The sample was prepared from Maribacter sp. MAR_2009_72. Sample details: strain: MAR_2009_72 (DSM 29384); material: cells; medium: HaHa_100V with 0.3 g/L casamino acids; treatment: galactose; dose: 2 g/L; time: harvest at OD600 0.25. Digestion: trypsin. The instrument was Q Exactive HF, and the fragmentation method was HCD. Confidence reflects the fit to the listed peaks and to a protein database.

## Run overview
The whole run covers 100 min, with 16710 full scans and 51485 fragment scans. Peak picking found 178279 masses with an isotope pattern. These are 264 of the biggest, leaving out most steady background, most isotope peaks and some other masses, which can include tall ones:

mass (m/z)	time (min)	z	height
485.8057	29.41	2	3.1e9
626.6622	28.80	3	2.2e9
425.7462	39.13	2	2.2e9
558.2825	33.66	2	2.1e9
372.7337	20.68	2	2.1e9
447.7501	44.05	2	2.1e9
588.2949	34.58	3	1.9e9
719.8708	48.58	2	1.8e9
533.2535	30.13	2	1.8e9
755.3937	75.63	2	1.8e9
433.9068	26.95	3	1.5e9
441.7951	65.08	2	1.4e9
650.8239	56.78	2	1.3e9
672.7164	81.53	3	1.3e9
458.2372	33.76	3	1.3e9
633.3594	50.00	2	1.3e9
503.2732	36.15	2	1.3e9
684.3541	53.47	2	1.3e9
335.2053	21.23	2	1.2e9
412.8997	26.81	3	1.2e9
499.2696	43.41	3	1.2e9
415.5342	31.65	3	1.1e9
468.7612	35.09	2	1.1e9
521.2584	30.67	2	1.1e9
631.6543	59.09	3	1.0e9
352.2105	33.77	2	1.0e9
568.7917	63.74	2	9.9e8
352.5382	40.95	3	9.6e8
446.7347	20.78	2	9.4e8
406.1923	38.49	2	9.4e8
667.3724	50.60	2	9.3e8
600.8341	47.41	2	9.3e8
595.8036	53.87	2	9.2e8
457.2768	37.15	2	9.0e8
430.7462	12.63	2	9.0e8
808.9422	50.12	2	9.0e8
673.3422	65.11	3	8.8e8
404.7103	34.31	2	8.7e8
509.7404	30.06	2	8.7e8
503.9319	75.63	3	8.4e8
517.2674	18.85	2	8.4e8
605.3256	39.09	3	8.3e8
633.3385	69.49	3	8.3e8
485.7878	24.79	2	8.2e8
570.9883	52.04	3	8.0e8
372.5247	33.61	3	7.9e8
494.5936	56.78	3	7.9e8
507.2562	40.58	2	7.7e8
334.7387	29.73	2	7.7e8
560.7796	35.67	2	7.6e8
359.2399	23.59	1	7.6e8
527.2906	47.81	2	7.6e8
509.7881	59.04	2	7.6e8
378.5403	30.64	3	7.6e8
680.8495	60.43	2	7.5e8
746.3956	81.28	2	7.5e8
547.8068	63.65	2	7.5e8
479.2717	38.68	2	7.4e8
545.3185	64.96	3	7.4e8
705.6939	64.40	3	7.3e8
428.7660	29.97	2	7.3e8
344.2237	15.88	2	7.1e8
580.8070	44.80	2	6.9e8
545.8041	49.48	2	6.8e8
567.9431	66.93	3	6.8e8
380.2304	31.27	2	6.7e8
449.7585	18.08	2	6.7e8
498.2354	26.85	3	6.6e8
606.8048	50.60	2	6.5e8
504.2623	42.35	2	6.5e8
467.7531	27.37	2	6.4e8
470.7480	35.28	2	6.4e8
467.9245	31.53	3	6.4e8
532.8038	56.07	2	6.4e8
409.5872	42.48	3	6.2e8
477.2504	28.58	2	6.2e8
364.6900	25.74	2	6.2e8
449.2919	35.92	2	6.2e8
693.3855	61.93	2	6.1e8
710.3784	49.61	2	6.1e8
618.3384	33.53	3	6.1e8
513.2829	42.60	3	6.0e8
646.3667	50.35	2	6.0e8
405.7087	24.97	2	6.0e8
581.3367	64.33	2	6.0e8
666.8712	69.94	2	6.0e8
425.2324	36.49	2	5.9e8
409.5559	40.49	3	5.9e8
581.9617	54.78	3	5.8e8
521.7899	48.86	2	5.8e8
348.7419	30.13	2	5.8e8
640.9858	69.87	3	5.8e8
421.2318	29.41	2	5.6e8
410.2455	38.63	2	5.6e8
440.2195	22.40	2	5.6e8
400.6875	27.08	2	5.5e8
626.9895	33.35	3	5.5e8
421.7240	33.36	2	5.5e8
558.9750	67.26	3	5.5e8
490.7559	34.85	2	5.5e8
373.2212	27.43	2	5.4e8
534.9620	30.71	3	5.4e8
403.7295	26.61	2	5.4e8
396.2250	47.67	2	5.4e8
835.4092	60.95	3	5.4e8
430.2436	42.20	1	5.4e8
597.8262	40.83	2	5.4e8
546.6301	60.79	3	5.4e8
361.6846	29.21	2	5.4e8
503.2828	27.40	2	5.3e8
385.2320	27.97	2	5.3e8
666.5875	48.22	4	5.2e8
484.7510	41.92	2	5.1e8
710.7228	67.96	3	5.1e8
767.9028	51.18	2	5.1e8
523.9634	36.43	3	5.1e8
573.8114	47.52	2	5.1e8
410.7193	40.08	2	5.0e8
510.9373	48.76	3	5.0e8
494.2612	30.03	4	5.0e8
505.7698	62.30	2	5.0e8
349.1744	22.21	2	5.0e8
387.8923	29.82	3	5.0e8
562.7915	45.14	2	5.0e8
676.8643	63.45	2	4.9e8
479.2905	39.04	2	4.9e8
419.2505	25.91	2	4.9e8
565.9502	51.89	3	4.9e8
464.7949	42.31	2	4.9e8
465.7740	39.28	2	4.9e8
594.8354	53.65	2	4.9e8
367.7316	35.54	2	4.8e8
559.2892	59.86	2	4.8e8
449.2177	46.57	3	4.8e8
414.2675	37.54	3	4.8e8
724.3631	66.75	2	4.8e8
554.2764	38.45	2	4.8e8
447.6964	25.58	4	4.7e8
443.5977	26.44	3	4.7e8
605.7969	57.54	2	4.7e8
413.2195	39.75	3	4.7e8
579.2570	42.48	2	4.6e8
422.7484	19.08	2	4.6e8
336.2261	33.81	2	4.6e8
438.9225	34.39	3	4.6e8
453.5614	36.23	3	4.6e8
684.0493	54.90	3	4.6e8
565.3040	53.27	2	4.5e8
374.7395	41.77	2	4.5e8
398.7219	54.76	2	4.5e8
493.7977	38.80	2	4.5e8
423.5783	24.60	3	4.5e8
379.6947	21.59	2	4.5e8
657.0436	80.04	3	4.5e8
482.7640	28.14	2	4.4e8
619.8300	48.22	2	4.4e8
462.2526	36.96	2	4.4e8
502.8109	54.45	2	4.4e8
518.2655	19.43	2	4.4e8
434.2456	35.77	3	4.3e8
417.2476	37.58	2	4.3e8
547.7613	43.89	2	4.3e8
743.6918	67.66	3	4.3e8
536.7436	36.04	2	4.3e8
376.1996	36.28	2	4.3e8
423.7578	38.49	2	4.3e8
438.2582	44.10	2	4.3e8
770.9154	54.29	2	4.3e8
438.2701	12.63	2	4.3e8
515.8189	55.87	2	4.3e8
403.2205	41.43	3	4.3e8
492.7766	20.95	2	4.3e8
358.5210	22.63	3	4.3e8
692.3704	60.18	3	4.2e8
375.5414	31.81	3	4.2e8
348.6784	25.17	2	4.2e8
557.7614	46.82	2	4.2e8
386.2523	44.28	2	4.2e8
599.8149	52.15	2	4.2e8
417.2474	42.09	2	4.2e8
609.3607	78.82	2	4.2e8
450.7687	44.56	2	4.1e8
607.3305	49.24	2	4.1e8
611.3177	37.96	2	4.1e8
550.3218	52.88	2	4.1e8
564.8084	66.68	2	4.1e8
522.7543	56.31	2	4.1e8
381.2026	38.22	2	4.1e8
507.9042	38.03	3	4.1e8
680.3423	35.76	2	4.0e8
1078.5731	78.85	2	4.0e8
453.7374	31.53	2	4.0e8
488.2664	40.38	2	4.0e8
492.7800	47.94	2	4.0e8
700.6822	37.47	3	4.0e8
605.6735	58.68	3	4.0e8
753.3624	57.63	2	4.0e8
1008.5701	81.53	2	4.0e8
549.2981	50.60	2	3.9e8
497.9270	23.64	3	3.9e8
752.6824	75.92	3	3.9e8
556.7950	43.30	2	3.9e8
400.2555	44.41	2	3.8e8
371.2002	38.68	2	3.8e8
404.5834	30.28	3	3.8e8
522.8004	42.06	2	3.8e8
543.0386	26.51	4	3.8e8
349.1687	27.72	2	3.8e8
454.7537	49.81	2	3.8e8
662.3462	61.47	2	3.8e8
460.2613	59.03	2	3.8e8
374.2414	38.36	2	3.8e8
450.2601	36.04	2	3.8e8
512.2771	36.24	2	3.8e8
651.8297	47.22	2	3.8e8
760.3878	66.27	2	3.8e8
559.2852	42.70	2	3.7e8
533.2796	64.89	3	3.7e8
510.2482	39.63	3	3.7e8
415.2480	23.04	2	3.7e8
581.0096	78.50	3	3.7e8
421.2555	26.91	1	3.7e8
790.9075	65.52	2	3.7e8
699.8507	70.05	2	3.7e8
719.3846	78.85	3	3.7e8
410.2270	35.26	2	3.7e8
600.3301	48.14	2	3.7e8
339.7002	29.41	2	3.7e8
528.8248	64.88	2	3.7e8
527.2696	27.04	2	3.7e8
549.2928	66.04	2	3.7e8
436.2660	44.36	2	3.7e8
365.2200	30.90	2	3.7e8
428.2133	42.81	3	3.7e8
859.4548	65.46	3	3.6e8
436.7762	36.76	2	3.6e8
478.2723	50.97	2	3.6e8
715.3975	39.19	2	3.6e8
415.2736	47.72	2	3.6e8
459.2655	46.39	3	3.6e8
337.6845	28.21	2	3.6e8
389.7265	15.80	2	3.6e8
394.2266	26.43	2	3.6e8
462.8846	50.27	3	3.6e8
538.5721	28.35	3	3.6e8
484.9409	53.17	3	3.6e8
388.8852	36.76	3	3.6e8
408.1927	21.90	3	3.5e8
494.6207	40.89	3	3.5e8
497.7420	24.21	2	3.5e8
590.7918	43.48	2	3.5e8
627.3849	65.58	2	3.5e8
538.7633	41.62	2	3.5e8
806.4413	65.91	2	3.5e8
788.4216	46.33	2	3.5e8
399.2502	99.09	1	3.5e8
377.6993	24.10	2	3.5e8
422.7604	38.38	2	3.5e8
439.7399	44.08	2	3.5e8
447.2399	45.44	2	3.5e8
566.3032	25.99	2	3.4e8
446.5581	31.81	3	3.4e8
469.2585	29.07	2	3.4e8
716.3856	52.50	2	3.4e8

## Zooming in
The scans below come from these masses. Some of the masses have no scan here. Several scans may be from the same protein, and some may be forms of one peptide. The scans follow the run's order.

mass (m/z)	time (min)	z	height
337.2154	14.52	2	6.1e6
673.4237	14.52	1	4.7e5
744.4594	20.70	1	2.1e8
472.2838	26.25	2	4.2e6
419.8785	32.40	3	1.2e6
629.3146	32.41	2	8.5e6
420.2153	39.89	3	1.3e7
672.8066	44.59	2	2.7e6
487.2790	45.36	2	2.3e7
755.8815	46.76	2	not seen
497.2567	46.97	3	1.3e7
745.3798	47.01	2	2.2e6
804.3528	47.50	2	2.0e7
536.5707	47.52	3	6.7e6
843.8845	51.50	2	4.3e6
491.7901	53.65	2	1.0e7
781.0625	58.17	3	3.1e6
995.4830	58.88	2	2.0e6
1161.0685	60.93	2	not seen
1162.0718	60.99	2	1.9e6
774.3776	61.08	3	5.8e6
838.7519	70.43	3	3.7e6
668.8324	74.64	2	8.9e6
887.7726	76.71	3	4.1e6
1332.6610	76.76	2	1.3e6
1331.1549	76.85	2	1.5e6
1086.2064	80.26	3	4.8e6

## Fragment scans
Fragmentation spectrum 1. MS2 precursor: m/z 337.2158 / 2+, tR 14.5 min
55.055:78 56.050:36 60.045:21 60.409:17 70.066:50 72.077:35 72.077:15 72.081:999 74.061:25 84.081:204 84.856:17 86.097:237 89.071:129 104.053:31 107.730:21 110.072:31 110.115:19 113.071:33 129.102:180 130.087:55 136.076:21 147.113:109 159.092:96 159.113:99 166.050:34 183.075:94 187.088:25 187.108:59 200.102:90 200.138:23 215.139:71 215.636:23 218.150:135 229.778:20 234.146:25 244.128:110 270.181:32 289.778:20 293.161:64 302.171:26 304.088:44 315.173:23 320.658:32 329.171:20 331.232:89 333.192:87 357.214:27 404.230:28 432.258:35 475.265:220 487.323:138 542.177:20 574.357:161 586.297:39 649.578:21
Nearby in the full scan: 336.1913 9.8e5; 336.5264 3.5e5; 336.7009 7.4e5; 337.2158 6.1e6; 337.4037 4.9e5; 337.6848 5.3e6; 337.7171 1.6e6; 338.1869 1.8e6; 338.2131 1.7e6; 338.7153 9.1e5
First choice: VSGVIAK [99%]
Labelled peaks:
72.08 → immonium V
86.10 → immonium L/I
84.08 → immonium K-NH3
129.10 → y1-H2O+
574.36 → y6+
487.32 → y5+
218.15 → y2+
244.13 → b3+
147.11 → y1+
159.11 → a2+
331.23 → y3+
187.11 → b2+
130.09 → y1-NH3+
270.18 → int(GVI)
357.21 → int(SGVI)
200.14 → y2-H2O+
60.05 → immonium S

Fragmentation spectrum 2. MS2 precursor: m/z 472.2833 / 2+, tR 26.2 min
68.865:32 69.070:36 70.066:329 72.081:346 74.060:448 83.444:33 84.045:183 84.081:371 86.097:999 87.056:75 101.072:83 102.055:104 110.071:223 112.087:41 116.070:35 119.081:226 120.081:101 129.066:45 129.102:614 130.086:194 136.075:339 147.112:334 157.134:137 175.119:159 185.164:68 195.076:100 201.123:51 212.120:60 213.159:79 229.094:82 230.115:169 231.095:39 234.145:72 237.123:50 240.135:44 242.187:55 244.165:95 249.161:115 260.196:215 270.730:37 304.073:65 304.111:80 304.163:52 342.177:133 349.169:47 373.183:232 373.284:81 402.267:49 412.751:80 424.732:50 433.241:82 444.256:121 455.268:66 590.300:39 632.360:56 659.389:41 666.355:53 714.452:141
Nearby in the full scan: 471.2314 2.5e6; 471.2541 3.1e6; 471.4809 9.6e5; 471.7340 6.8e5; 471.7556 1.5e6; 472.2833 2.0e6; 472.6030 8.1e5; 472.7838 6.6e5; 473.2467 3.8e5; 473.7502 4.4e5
First choice: TQNNIILK [60%]
Labelled peaks:
86.10 → immonium L/I
129.10 → y1-H2O+
74.06 → a1+
84.08 → immonium K-NH3
147.11 → y1+
260.20 → y2+
130.09 → y1-NH3+
84.05 → immonium Q-NH3
230.12 → b2+
714.45 → y6+
342.18 → int(NNI)
101.07 → immonium Q
373.28 → y3+
87.06 → immonium N
242.19 → y2-H2O+
666.36 → b6-H2O+

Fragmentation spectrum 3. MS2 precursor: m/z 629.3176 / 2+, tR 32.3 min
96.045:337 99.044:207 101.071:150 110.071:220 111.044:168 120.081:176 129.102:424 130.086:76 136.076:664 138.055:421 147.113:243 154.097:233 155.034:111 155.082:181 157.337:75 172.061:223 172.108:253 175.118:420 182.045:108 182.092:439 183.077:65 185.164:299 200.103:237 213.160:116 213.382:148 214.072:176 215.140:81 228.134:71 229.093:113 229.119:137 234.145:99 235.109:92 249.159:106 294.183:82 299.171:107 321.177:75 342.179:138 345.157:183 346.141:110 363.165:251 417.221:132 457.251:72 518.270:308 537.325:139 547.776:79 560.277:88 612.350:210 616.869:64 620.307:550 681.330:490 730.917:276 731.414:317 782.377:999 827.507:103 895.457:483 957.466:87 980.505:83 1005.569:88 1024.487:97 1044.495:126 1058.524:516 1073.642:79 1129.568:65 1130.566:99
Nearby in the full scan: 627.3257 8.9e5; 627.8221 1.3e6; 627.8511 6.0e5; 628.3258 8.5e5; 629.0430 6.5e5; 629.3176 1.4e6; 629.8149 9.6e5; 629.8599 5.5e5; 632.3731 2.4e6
First choice: QAYLTYTQNR [99%]
Labelled peaks:
782.38 → y6+
136.08 → immonium Y
620.31 → parent-H2O++
1058.52 → y8+
681.33 → y5+
895.46 → y7+
182.09 → b2-H2O+
175.12 → y1+
518.27 → y4+
172.11 → a2+
363.17 → b3+
200.10 → b2+
345.16 → b3-H2O+
101.07 → a1+
417.22 → y3+
346.14 → b3-NH3+
235.11 → int(AY)
215.14 → int(LT)
1129.57 → y9+
183.08 → b2-NH3+

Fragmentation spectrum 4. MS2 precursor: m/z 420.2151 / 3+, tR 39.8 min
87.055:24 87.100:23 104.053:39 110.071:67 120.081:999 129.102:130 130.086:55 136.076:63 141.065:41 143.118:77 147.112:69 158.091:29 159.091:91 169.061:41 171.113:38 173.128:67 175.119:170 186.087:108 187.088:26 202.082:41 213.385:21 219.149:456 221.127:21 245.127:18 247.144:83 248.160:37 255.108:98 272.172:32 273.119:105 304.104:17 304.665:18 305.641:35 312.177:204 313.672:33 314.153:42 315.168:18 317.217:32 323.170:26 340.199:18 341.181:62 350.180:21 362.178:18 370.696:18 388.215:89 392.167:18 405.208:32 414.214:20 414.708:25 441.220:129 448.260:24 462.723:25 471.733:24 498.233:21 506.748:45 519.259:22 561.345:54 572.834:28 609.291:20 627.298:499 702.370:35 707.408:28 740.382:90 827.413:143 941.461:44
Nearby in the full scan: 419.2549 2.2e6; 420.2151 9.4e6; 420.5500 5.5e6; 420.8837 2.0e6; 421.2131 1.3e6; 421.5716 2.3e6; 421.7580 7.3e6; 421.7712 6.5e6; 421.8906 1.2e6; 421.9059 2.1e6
First choice: FVANSIWEHR [99%]
Labelled peaks:
120.08 → immonium F
627.30 → y4+
219.15 → a2+
312.18 → y2+
175.12 → y1+
827.41 → y6+
441.22 → y3+
186.09 → int(AN)
273.12 → int(ANS)
255.11 → int(ANS-H2O)
159.09 → immonium W
740.38 → y5+
247.14 → b2+
143.12 → int(VA-CO)
110.07 → immonium H
506.75 → y8++
941.46 → y7+
314.15 → y4++
202.08 → int(NS)
171.11 → int(VA)
305.64 → y4-NH3++
405.21 → y6-H2O++
158.09 → y1-NH3+
462.72 → y7-NH3++
87.06 → immonium N
519.26 → b5+
498.23 → y8-NH3++
414.21 → y6++
609.29 → y4-H2O+
315.17 → int(NSI)
370.70 → y5++
362.18 → y5-NH3++

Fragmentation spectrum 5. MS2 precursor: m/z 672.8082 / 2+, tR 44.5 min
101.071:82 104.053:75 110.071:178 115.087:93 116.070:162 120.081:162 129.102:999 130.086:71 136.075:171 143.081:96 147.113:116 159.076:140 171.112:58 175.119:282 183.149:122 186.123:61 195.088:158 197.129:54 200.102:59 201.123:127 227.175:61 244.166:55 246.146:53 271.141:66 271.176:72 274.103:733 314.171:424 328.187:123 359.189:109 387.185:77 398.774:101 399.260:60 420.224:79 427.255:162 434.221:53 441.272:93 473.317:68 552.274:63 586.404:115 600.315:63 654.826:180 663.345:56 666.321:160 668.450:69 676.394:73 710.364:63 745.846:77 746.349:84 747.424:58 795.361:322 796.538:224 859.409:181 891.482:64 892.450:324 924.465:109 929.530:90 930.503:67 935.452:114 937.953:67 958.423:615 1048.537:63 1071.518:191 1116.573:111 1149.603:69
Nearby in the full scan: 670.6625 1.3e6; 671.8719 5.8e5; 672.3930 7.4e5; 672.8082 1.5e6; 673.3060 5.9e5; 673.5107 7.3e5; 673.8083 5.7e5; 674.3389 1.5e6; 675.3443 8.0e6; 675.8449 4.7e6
First choice: TGDIYENYVDR [99%]
Labelled peaks:
274.10 → b3+
958.42 → y7+
795.36 → y6+
175.12 → y1+
1071.52 → y8+
136.08 → immonium Y
666.32 → y5+
159.08 → b2+
359.19 → a4+
387.19 → b4+
552.27 → y4+

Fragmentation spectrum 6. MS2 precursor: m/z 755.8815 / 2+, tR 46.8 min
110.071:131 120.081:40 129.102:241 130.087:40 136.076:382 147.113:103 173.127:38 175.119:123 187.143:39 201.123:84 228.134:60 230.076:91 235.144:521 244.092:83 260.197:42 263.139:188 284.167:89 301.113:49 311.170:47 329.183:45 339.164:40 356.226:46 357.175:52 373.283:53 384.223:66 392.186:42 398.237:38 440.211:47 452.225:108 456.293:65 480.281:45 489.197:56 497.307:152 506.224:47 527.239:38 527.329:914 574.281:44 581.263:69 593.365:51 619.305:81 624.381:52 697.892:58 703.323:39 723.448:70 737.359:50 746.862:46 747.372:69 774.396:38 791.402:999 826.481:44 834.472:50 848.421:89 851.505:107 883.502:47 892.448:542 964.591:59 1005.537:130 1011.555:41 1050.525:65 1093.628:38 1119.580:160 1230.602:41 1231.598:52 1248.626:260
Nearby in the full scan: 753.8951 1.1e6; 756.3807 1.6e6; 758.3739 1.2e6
First choice: no confident match

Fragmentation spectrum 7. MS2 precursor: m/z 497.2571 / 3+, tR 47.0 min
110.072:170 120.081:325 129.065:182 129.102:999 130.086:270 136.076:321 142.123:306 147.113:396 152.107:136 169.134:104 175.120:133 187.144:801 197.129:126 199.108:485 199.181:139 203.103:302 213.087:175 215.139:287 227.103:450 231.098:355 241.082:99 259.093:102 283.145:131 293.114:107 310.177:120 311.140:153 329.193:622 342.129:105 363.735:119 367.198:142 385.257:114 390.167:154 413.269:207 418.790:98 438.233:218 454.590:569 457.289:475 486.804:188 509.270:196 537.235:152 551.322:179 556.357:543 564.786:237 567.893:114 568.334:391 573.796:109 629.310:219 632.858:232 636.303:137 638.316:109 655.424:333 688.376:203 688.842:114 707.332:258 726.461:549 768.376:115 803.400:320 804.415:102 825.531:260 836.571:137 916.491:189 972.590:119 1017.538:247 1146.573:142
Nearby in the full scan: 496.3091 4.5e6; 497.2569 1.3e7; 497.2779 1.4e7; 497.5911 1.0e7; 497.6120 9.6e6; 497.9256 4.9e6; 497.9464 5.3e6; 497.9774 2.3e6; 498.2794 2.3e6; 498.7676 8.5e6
First choice: LTEETLDHLAGYK [99%]
Labelled peaks:
129.10 → y1-H2O+
187.14 → a2+
147.11 → y1+
136.08 → immonium Y
803.40 → y7+
215.14 → b2+
130.09 → y1-NH3+
1017.54 → y9+
564.79 → y10-H2O++
629.31 → y11-H2O++
438.23 → y4+
688.38 → y6+
509.27 → y9++
916.49 → y8+
551.32 → y5+
110.07 → immonium H
367.20 → y3+
1146.57 → y10+
197.13 → b2-H2O+
310.18 → y2+
688.84 → y12++
573.80 → y10++
638.32 → y11++
Looks chimeric with: GAPEYFVAVVKPGR/3 at m/z 497.28, with b2+ 129.07, y1+ 175.12, y3+ 329.19, y4+ 457.29, y5+ 556.36, y6+ 655.42, y7+ 726.46, y8+ 825.53

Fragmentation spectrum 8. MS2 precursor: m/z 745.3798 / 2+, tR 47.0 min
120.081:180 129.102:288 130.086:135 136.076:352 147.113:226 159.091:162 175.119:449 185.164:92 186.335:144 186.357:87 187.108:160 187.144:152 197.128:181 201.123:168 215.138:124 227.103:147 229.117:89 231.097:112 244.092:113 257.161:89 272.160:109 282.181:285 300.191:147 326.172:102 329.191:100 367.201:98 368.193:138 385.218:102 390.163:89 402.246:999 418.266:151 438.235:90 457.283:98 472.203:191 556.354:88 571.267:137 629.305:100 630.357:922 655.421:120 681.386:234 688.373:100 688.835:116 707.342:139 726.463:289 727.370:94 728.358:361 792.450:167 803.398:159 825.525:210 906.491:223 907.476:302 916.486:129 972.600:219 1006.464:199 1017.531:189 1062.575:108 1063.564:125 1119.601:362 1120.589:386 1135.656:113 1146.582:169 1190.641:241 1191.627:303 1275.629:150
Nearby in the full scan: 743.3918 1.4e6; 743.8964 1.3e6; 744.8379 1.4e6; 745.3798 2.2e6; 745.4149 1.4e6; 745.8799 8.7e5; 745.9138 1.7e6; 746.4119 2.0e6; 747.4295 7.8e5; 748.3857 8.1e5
Same neutral mass as scan 7, at another charge and at about the same time. The peaks in common include scan 7's y3+, y4+, y6+, y7+, y8+, y9+, y10+ and y12++.
First choice: LTEETLDHLAGYK [99%]
Labelled peaks:
136.08 → immonium Y
129.10 → y1-H2O+
147.11 → y1+
1017.53 → y9+
197.13 → b2-H2O+
1146.58 → y10+
803.40 → y7+
187.14 → a2+
1275.63 → y11+
130.09 → y1-NH3+
916.49 → y8+
215.14 → b2+
688.84 → y12++
326.17 → b3-H2O+
688.37 → y6+
629.31 → y11-H2O++
367.20 → y3+
438.24 → y4+
Looks chimeric with: GAPEYFVAVVKPGR/2 at m/z 745.41, with y1+ 175.12, y3+ 329.19, y5+ 556.35, y6+ 655.42, y7+ 726.46, y8+ 825.53, y9+ 972.60, y10+ 1135.66

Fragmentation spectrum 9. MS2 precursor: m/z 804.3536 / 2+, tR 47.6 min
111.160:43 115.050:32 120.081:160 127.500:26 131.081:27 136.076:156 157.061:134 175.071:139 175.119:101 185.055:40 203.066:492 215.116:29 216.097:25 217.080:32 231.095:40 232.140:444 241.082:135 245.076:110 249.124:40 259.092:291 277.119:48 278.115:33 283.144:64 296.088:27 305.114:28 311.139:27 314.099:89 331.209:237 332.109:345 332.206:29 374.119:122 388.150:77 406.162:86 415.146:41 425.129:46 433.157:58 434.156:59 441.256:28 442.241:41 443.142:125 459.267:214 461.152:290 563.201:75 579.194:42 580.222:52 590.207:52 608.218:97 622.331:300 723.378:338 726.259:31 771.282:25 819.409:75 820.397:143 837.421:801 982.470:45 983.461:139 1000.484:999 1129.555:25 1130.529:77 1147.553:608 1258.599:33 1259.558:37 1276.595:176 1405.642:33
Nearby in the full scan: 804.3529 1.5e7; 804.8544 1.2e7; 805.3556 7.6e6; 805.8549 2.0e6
First choice: SDEEFYNTYQVGR [99%]
Labelled peaks:
1000.48 → y8+
837.42 → y7+
1147.55 → y9+
203.07 → b2+
232.14 → y2+
332.11 → b3+
723.38 → y6+
622.33 → y5+
259.09 → int(EE)
461.15 → b4+
331.21 → y3+
459.27 → y4+
1276.60 → y10+
120.08 → immonium F
136.08 → immonium Y
820.40 → y7-NH3+
175.07 → a2+
983.46 → y8-NH3+
241.08 → int(EE-H2O)
443.14 → b4-H2O+
374.12 → int(DEE)
245.08 → int(DE)
175.12 → y1+
608.22 → b5+
314.10 → b3-H2O+
406.16 → int(EEF)
1130.53 → y9-NH3+
388.15 → int(EEF-H2O)
819.41 → y7-H2O+
283.14 → int(FY-CO)
433.16 → a4+
590.21 → b5-H2O+
580.22 → a5+
277.12 → int(EF)
982.47 → y8-H2O+
442.24 → y4-NH3+
249.12 → int(EF-CO)
231.10 → int(EE-CO)
185.06 → b2-H2O+
1259.56 → y10-NH3+
1405.64 → y11+
278.12 → int(YN)
217.08 → int(DE-CO)
215.12 → y2-NH3+
441.26 → y4-H2O+
311.14 → int(FY)
216.10 → int(NT)
771.28 → b6+

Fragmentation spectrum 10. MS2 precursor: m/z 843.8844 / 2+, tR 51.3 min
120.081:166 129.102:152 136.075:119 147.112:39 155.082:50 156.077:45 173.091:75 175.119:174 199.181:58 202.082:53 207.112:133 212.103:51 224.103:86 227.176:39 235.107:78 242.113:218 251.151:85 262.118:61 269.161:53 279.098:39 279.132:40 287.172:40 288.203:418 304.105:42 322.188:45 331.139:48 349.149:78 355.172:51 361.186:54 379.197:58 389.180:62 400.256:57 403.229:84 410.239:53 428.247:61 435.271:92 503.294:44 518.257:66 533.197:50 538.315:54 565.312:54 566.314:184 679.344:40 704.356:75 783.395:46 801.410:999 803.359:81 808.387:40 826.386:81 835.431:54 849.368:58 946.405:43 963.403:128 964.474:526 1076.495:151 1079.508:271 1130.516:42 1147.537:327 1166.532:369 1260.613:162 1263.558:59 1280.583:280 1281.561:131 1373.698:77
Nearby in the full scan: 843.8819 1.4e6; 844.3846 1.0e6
First choice: no peptide assigned
Seems to contain ions of: GTGVLIALNSEGTDANR/2 at m/z 844.43, with y1+ 175.12, b5+ 428.25, y8+ 849.37, y10+ 1076.50, y11+ 1147.54, y12+ 1260.61, y13+ 1373.70

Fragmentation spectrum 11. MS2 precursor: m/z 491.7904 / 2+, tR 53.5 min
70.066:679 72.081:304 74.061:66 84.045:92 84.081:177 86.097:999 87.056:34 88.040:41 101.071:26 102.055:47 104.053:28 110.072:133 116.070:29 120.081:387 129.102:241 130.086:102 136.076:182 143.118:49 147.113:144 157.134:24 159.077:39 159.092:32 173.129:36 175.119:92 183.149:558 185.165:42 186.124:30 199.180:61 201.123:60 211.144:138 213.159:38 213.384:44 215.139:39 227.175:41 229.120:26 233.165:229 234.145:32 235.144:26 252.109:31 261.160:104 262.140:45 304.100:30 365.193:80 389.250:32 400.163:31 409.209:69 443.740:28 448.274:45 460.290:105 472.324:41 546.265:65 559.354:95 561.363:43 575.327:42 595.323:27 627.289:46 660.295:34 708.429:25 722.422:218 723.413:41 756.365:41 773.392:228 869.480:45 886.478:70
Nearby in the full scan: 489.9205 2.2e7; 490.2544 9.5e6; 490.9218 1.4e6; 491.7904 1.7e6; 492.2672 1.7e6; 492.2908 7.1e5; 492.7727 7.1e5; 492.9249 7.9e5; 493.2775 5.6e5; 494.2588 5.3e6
First choice: LFYVALTR [99%]
Labelled peaks:
86.10 → immonium L/I
120.08 → immonium F
72.08 → immonium V
233.17 → a2+
722.42 → y6+
136.08 → immonium Y
460.29 → y4+
261.16 → b2+
559.35 → y5+
175.12 → y1+
74.06 → immonium T
869.48 → y7+
389.25 → y3+

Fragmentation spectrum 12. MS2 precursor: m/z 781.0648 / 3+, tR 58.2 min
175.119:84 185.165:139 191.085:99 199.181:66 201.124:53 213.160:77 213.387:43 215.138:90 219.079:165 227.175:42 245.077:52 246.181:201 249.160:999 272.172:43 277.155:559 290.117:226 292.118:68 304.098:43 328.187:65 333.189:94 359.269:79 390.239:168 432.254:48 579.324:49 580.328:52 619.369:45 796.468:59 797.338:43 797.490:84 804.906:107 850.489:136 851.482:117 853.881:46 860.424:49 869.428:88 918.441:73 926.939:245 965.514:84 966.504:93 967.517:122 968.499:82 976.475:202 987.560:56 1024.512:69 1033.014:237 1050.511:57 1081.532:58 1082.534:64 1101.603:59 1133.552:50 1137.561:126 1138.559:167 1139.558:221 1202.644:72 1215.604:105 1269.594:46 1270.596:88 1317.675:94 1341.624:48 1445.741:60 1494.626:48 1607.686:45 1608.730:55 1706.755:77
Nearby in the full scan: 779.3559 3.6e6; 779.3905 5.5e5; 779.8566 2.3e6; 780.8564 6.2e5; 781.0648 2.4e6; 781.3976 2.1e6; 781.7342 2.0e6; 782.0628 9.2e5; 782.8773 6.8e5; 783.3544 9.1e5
First choice: YILVDEYQDTNHSQYLIVK [99%]
Labelled peaks:
249.16 → a2+
277.16 → b2+
926.94 → y15++
1033.01 → y17++
976.48 → y16++
246.18 → y2+
390.24 → b3+
185.17 → int(LV-CO)
850.49 → y7+
804.91 → y13++
1317.68 → y11+
869.43 → y14++
359.27 → y3+
213.16 → int(LV)
1706.76 → b14+
1202.64 → y10+
1024.51 → b8+
199.18 → int(IL-CO)
328.19 → int(LVD)
1445.74 → y12+
1101.60 → y9+
987.56 → y8+
245.08 → int(DE)
860.42 → y14-H2O++
853.88 → b14++
227.18 → int(IL)

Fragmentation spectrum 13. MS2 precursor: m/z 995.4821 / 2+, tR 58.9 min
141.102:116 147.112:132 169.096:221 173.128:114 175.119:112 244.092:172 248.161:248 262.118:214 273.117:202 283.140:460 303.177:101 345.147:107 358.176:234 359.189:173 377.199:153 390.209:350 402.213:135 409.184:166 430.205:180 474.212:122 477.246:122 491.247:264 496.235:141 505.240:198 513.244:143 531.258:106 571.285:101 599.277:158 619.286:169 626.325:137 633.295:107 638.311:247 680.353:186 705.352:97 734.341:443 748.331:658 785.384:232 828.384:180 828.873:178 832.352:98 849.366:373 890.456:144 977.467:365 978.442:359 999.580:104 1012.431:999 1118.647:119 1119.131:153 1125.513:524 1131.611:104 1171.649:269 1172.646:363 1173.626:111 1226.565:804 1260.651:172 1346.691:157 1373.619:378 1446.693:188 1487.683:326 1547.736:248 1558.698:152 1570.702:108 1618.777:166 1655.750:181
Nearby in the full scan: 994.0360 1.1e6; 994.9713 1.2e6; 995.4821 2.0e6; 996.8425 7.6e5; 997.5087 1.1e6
First choice: LGYPANFTIYDTQDSQR at M+1 [90%]
Labelled peaks:
1012.43 → y8+
1226.57 → y10+
1125.51 → y9+
283.14 → int(PAN)
734.34 → y6+
1373.62 → y11+
849.37 → y7+
390.21 → y3+
1487.68 → y12+
505.24 → y4+
1655.75 → y14+
430.21 → int(PANF)
828.38 → y14++
599.28 → b6-NH3+
1558.70 → y13+
175.12 → y1+
633.30 → y5+
531.26 → int(PANFT)
303.18 → y2+

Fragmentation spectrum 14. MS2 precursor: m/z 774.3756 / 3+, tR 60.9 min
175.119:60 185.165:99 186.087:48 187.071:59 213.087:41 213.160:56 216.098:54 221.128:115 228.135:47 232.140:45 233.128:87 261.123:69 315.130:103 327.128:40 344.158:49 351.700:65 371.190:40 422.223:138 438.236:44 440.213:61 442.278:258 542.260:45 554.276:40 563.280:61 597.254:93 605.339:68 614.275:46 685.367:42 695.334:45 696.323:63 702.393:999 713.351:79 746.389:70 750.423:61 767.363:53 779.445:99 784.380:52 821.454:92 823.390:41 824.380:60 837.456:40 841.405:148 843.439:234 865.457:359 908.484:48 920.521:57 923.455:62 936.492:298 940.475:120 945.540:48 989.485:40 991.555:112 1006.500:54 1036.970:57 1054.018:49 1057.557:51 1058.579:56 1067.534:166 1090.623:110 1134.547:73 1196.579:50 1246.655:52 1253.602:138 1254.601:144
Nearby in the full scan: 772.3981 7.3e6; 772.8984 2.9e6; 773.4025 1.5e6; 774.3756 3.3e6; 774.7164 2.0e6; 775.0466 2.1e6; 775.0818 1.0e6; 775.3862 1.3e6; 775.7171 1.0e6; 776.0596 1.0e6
First choice: QLENEVAGVQGEMAYPYPIGR [90%]
Labelled peaks:
702.39 → y6+
865.46 → y7+
936.49 → y8+
442.28 → y4+
1067.53 → y9+
841.41 → b8+
1254.60 → b12+
1253.60 → y11+
940.48 → b9+
315.13 → int(QGE)
597.25 → b5-NH3+
233.13 → int(YP-CO)
713.35 → b6+
261.12 → int(YP)
605.34 → y5+
351.70 → y6++
696.32 → b6-NH3+
923.46 → b9-NH3+
824.38 → b8-NH3+
175.12 → y1+
187.07 → int(GE)
767.36 → b7-NH3+
784.38 → b7+
1196.58 → y10+
186.09 → int(QG)
228.14 → int(VQ)
614.28 → b5+
695.33 → b6-H2O+
232.14 → y2+
685.37 → y6-NH3+
823.39 → b8-H2O+
371.19 → b3+

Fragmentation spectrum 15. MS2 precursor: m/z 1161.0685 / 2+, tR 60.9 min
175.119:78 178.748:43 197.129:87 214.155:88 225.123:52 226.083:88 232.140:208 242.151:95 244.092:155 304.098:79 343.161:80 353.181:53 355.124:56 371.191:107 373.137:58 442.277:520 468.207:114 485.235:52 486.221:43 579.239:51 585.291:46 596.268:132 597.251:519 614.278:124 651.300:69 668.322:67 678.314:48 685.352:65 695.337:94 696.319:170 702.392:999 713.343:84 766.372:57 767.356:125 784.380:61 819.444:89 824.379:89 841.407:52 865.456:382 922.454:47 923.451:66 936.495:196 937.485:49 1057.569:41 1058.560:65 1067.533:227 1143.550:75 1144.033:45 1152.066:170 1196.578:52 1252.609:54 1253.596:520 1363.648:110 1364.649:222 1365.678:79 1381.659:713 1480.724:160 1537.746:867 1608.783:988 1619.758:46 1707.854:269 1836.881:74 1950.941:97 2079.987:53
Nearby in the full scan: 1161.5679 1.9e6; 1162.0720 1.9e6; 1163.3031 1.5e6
Same neutral mass as scan 14, at another charge and at about the same time. The peaks in common include scan 14's y2+, y4+, y6+, y7+, y8+, y9+, y10+ and y11+.
First choice: QLENEVAGVQGEMAYPYPIGR [99%]
Labelled peaks:
702.39 → y6+
1608.78 → y15+
1537.75 → y14+
1381.66 → y12+
442.28 → y4+
1253.60 → y11+
597.25 → b5-NH3+
865.46 → y7+
1707.85 → y16+
1067.53 → y9+
232.14 → y2+
936.50 → y8+
696.32 → b6-NH3+
1152.07 → parent-H2O++
1480.72 → y13+
244.09 → int(EN)
596.27 → b5-H2O+
767.36 → b7-NH3+
614.28 → b5+
468.21 → b4-NH3+
1363.65 → y12-H2O+
371.19 → b3+
1950.94 → y18+
242.15 → b2+
695.34 → b6-H2O+
824.38 → b8-NH3+
214.16 → a2+
226.08 → int(EN-H2O)
713.34 → b6+
343.16 → int(NEV)
175.12 → y1+
1836.88 → y17+
923.45 → b9-NH3+
685.35 → a6+
784.38 → b7+
373.14 → int(ENE)
766.37 → b7-H2O+
355.12 → int(ENE-H2O)
2079.99 → y19+
353.18 → b3-H2O+
485.24 → b4+
1196.58 → y10+
225.12 → b2-NH3+
841.41 → b8+
922.45 → b9-H2O+
486.22 → int(LENE)

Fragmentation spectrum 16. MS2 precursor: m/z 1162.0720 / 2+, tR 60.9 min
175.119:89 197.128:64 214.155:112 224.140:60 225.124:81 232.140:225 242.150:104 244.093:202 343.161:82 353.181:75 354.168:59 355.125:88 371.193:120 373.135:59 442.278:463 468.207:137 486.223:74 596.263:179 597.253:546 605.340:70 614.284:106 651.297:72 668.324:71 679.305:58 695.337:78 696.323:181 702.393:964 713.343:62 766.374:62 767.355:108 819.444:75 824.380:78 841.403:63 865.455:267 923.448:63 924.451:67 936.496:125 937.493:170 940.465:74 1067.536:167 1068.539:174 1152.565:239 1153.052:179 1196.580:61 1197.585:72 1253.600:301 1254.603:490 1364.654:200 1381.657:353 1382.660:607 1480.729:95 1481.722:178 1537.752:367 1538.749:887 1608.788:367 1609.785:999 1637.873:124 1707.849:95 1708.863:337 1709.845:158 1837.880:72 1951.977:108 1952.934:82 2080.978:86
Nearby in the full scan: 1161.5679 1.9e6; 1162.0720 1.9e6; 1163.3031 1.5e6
First choice: QLENEVAGVQGEMAYPYPIGR at M+2 [99%]
Labelled peaks:
1609.79 → y15+ isotope
702.39 → y6+
1538.75 → y14+ isotope
1382.66 → y12+ isotope
597.25 → b5-NH3+
1254.60 → b12+
442.28 → y4+
1608.79 → y15+
1537.75 → y14+
1381.66 → y12+
1708.86 → y16+ isotope
1253.60 → y11+
865.46 → y7+
1152.57 → parent-NH3++
232.14 → y2+
244.09 → int(EN)
696.32 → b6-NH3+
596.26 → b5-H2O+
1481.72 → y13+ isotope
1068.54 → b10+
937.49 → y8+ isotope
1067.54 → y9+
468.21 → b4-NH3+
936.50 → y8+
371.19 → b3+
214.16 → a2+
767.36 → b7-NH3+
614.28 → b5+
242.15 → b2+
1480.73 → y13+
1707.85 → y16+
175.12 → y1+
355.13 → int(ENE-H2O)
343.16 → int(NEV)
225.12 → b2-NH3+
824.38 → b8-NH3+
695.34 → b6-H2O+
353.18 → b3-H2O+
940.47 → b9+
486.22 → int(LENE)
1197.59 → y10+ isotope
605.34 → y5+
924.45 → b9-NH3+ isotope
841.40 → b8+
923.45 → b9-NH3+
713.34 → b6+
766.37 → b7-H2O+
1196.58 → y10+
224.14 → b2-H2O+
373.14 → int(ENE)
354.17 → b3-NH3+

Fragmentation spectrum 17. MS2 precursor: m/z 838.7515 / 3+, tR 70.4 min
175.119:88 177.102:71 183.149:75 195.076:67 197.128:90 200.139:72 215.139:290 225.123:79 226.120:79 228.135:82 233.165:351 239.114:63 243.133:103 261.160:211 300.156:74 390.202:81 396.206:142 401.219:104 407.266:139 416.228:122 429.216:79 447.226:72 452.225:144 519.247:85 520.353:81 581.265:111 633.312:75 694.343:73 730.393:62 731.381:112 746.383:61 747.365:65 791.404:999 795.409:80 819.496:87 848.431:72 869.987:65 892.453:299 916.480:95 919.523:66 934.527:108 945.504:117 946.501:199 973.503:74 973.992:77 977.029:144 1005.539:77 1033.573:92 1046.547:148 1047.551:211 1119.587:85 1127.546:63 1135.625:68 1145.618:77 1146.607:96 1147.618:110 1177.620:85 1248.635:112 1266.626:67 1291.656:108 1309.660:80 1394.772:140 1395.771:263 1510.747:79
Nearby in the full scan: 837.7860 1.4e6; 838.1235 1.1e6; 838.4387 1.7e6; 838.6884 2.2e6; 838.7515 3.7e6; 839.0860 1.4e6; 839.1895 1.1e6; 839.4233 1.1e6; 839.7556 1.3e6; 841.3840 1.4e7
First choice: no confident match

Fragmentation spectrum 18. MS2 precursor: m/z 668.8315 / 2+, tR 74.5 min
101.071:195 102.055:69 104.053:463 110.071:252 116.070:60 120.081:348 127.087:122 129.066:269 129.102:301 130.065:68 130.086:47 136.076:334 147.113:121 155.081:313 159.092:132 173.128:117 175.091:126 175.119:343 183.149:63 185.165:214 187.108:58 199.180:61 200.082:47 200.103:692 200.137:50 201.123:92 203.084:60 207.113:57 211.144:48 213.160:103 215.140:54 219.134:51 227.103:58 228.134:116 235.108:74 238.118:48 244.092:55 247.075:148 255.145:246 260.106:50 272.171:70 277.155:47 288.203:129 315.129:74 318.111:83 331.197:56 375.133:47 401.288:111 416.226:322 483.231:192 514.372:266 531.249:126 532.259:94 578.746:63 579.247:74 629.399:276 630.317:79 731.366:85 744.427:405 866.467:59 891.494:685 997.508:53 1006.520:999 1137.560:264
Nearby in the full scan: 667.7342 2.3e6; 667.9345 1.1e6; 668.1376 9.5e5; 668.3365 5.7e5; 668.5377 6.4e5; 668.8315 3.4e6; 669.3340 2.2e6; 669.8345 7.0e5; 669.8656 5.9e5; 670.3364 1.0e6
First choice: AGAMDFDDLLLR [99%]
Labelled peaks:
1006.52 → y8+
200.10 → b3+
891.49 → y7+
104.05 → immonium M
744.43 → y6+
120.08 → immonium F
175.12 → y1+
629.40 → y5+
129.07 → b2+
514.37 → y4+
1137.56 → y9+
101.07 → a2+
247.08 → int(MD)
288.20 → y2+
175.09 → int(AM-CO)
401.29 → y3+
318.11 → int(AMD)
203.08 → int(AM)
260.11 → int(GAM)
375.13 → int(GAMD)

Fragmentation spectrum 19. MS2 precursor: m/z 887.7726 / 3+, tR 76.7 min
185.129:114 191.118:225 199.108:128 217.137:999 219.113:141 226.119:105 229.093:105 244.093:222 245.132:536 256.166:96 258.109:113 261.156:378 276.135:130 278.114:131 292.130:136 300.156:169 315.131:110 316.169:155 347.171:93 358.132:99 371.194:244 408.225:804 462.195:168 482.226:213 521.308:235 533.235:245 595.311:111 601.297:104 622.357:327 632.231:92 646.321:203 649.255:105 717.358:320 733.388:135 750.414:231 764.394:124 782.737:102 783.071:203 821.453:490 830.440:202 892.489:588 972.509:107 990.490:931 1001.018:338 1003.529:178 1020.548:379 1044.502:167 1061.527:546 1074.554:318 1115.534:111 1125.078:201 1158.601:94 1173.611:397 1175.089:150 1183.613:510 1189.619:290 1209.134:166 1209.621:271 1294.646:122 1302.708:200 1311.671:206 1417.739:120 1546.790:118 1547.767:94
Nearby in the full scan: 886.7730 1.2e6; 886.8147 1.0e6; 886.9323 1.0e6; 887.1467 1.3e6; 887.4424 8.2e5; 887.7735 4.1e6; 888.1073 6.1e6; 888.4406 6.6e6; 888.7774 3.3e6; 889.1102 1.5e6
First choice: AFQDALALYNNEQYQAAQTIFNK [99%]
Labelled peaks:
408.23 → y3+
892.49 → y8+
1183.61 → y10+
821.45 → y7+
1020.55 → y9+
261.16 → y2+
622.36 → y5+
717.36 → b7+
533.24 → b5+
371.19 → int(DALA)
521.31 → y4+
750.41 → y6+
191.12 → a2+
244.09 → int(QD)
1311.67 → y11+
646.32 → b6+
830.44 → b8+
1003.53 → y9-NH3+
300.16 → int(DAL)
462.20 → b4+
219.11 → b2+
292.13 → int(QY)
733.39 → y6-NH3+
278.11 → int(YN)
276.14 → int(FQ)
1294.65 → y11-NH3+
185.13 → int(AL)
258.11 → int(EQ)
315.13 → int(QDA)
229.09 → int(NN)
256.17 → int(ALA)
347.17 → b3+

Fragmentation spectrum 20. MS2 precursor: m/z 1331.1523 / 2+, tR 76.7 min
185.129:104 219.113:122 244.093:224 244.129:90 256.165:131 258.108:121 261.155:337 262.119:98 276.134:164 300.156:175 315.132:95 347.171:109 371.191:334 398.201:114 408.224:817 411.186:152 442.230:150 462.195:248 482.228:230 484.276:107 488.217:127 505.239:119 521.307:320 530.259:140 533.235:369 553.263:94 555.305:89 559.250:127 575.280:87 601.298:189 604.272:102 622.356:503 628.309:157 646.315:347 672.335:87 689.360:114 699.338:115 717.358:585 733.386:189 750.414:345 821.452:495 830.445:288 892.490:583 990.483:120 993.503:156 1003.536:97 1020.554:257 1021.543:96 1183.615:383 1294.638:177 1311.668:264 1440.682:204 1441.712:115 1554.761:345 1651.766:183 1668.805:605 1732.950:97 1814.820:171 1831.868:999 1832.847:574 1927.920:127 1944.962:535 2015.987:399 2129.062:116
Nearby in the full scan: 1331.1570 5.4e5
Same neutral mass as scan 19, at another charge and at about the same time. The peaks in common include scan 19's y4+, y5+, y6+, y7+, y8+, y9+, y10+ and y11+.
First choice: AFQDALALYNNEQYQAAQTIFNK [99%]
Labelled peaks:
1831.87 → y15+
408.22 → y3+
1668.81 → y14+
717.36 → b7+
892.49 → y8+
1944.96 → y16+
622.36 → y5+
821.45 → y7+
2015.99 → y17+
1183.62 → y10+
533.24 → b5+
646.32 → b6+
1554.76 → y13+
750.41 → y6+
261.16 → y2+
371.19 → int(DALA)
521.31 → y4+
830.45 → b8+
1311.67 → y11+
1020.55 → y9+
462.20 → b4+
244.09 → int(QD)
733.39 → y6-NH3+
1651.77 → y14-NH3+
1294.64 → y11-NH3+
300.16 → int(DAL)
1814.82 → y15-NH3+
276.13 → int(FQ)
628.31 → b6-H2O+
993.50 → b9+
256.17 → int(ALA)
1927.92 → y16-NH3+
219.11 → b2+
258.11 → int(EQ)
505.24 → a5+
2129.06 → y18+
699.34 → b7-H2O+
689.36 → a7+
347.17 → b3+
185.13 → int(AL)
262.12 → int(FN)
315.13 → int(QDA)
244.13 → y2-NH3+

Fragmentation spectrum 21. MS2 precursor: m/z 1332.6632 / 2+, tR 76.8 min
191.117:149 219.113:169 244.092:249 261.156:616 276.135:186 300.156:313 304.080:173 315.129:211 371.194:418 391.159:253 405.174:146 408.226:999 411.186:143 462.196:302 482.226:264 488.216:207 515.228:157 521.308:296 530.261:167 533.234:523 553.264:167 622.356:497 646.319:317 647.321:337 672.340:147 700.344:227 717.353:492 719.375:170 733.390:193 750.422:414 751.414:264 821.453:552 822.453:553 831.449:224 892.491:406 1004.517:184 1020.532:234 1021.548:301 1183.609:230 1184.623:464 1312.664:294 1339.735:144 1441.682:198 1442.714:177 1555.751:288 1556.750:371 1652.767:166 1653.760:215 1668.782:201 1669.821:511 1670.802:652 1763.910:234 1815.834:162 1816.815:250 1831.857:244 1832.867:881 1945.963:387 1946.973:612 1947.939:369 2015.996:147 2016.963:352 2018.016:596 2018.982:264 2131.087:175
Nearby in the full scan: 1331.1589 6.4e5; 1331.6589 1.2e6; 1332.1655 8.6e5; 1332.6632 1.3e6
First choice: AFQDALALYNNEQ[Deamidated]YQAAQTIFNK at M+2 [80%] or AFQDALALYNNEQYQAAQTIFNK at M+3 [5%]
Labelled peaks for the leading candidate:
408.23 → y3+
1832.87 → y15+
261.16 → y2+
1946.97 → y16+ isotope
822.45 → y7+ isotope
821.45 → y7+
533.23 → b5+
622.36 → y5+
717.35 → b7+
371.19 → int(DALA)
750.42 → y6+
892.49 → y8+
1945.96 → y16+
1556.75 → y13+ isotope
2016.96 → y17+
647.32 → b6+ isotope
646.32 → b6+
300.16 → int(DAL)
462.20 → b4+
521.31 → y4+
1312.66 → y11+
1555.75 → y13+
391.16 → int(FQD)
244.09 → int(QD)
1020.53 → y9+
1183.61 → y10+
700.34 → b7-NH3+
1653.76 → y14-NH3+ isotope
315.13 → int(QDA)
1441.68 → y12+
733.39 → y6-NH3+
276.14 → int(FQ)
219.11 → b2+
1652.77 → y14-NH3+
1815.83 → y15-NH3+
515.23 → b5-H2O+
191.12 → a2+

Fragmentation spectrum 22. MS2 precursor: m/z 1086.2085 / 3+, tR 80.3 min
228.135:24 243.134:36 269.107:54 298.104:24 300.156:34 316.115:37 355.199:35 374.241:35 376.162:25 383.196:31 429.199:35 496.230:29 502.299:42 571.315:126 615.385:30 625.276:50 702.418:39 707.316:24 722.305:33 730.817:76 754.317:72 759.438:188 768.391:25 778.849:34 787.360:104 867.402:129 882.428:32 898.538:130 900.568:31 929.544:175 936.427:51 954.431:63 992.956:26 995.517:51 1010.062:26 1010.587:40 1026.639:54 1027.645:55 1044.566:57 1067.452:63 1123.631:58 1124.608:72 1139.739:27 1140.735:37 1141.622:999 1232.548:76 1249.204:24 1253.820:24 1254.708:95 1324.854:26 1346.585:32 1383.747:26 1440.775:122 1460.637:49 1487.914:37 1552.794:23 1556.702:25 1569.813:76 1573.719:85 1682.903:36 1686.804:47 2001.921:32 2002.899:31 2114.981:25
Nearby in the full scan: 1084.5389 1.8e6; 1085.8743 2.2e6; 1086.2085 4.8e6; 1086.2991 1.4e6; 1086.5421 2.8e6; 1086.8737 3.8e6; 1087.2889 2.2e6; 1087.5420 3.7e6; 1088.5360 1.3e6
First choice: MHNLEELSMFNNLLEGEIP[Oxidation]AGIGNLQNLK at M+2 [99%]
Labelled peaks:
867.40 → b7+
787.36 → b13++
1573.72 → b13+
730.82 → b12++
1232.55 → b10+
754.32 → b6+
1067.45 → b9-H2O+
954.43 → b8+
269.11 → b2+
936.43 → b8-H2O+
625.28 → b5+
1460.64 → b12+
1686.80 → b14+
502.30 → y4+
316.12 → int(EGE)
355.20 → int(IP[Oxidation]AG)
429.20 → int(LEGE)
374.24 → y3+
778.85 → b13-NH3++
300.16 → int(LEG)
722.31 → b12-NH3++
2001.92 → b17+
1346.59 → b11+
615.39 → y5+
496.23 → b4+
992.96 → b17-NH3++
376.16 → int(FNN)
2114.98 → b18+
1556.70 → b13-NH3+
228.14 → int(GIG)
298.10 → int(EGE-H2O)

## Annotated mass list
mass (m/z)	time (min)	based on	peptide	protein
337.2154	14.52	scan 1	VSGVIAK	-
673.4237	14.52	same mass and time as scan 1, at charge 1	VSGVIAK	-
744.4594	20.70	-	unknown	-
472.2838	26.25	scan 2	TQNNIILK (uncertain)	-
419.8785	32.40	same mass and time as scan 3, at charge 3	QAYLTYTQNR	DNA 3'-5' helicase (A0A1H4R567)
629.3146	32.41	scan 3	QAYLTYTQNR	DNA 3'-5' helicase (A0A1H4R567)
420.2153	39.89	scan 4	FVANSIWEHR	DNA 3'-5' helicase (A0A1H4R567)
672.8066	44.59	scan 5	TGDIYENYVDR	DNA 3'-5' helicase (A0A1H4R567)
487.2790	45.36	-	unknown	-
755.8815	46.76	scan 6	unknown	-
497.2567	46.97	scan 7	LTEETLDHLAGYK	-
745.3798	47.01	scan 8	LTEETLDHLAGYK	-
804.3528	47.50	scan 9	SDEEFYNTYQVGR	-
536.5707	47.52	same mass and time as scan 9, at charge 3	SDEEFYNTYQVGR	-
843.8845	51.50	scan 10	unknown	-
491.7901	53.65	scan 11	LFYVALTR	DNA 3'-5' helicase (A0A1H4R567)
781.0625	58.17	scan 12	YILVDEYQDTNHSQYLIVK	DNA 3'-5' helicase (A0A1H4R567)
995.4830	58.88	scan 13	LGYPANFTIYDTQDSQR at M+1	DNA 3'-5' helicase (A0A1H4R567)
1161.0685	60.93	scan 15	QLENEVAGVQGEMAYPYPIGR	-
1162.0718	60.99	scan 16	QLENEVAGVQGEMAYPYPIGR at M+2	-
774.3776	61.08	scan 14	QLENEVAGVQGEMAYPYPIGR	-
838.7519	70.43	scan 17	unknown	-
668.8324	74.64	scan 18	AGAMDFDDLLLR	DNA 3'-5' helicase (A0A1H4R567)
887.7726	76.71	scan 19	AFQDALALYNNEQYQAAQTIFNK	-
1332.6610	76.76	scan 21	AFQDALALYNNEQ[Deamidated]YQAAQTIFNK at M+2 (uncertain)	-
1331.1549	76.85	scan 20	AFQDALALYNNEQYQAAQTIFNK	-
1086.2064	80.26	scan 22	MHNLEELSMFNNLLEGEIP[Oxidation]AGIGNLQNLK at M+2	-

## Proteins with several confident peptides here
- Scans 3, 4, 5, 11, 12, 13 and 18: 7 peptides of DNA 3'-5' helicase (SAMN05192540_2764, A0A1H4R567, Maribacter dokdonensis). These scans cover residues 103-119, 175-185, 189-200, 221-239, 337-346, 607-614 and 618-627 of its 775 residues.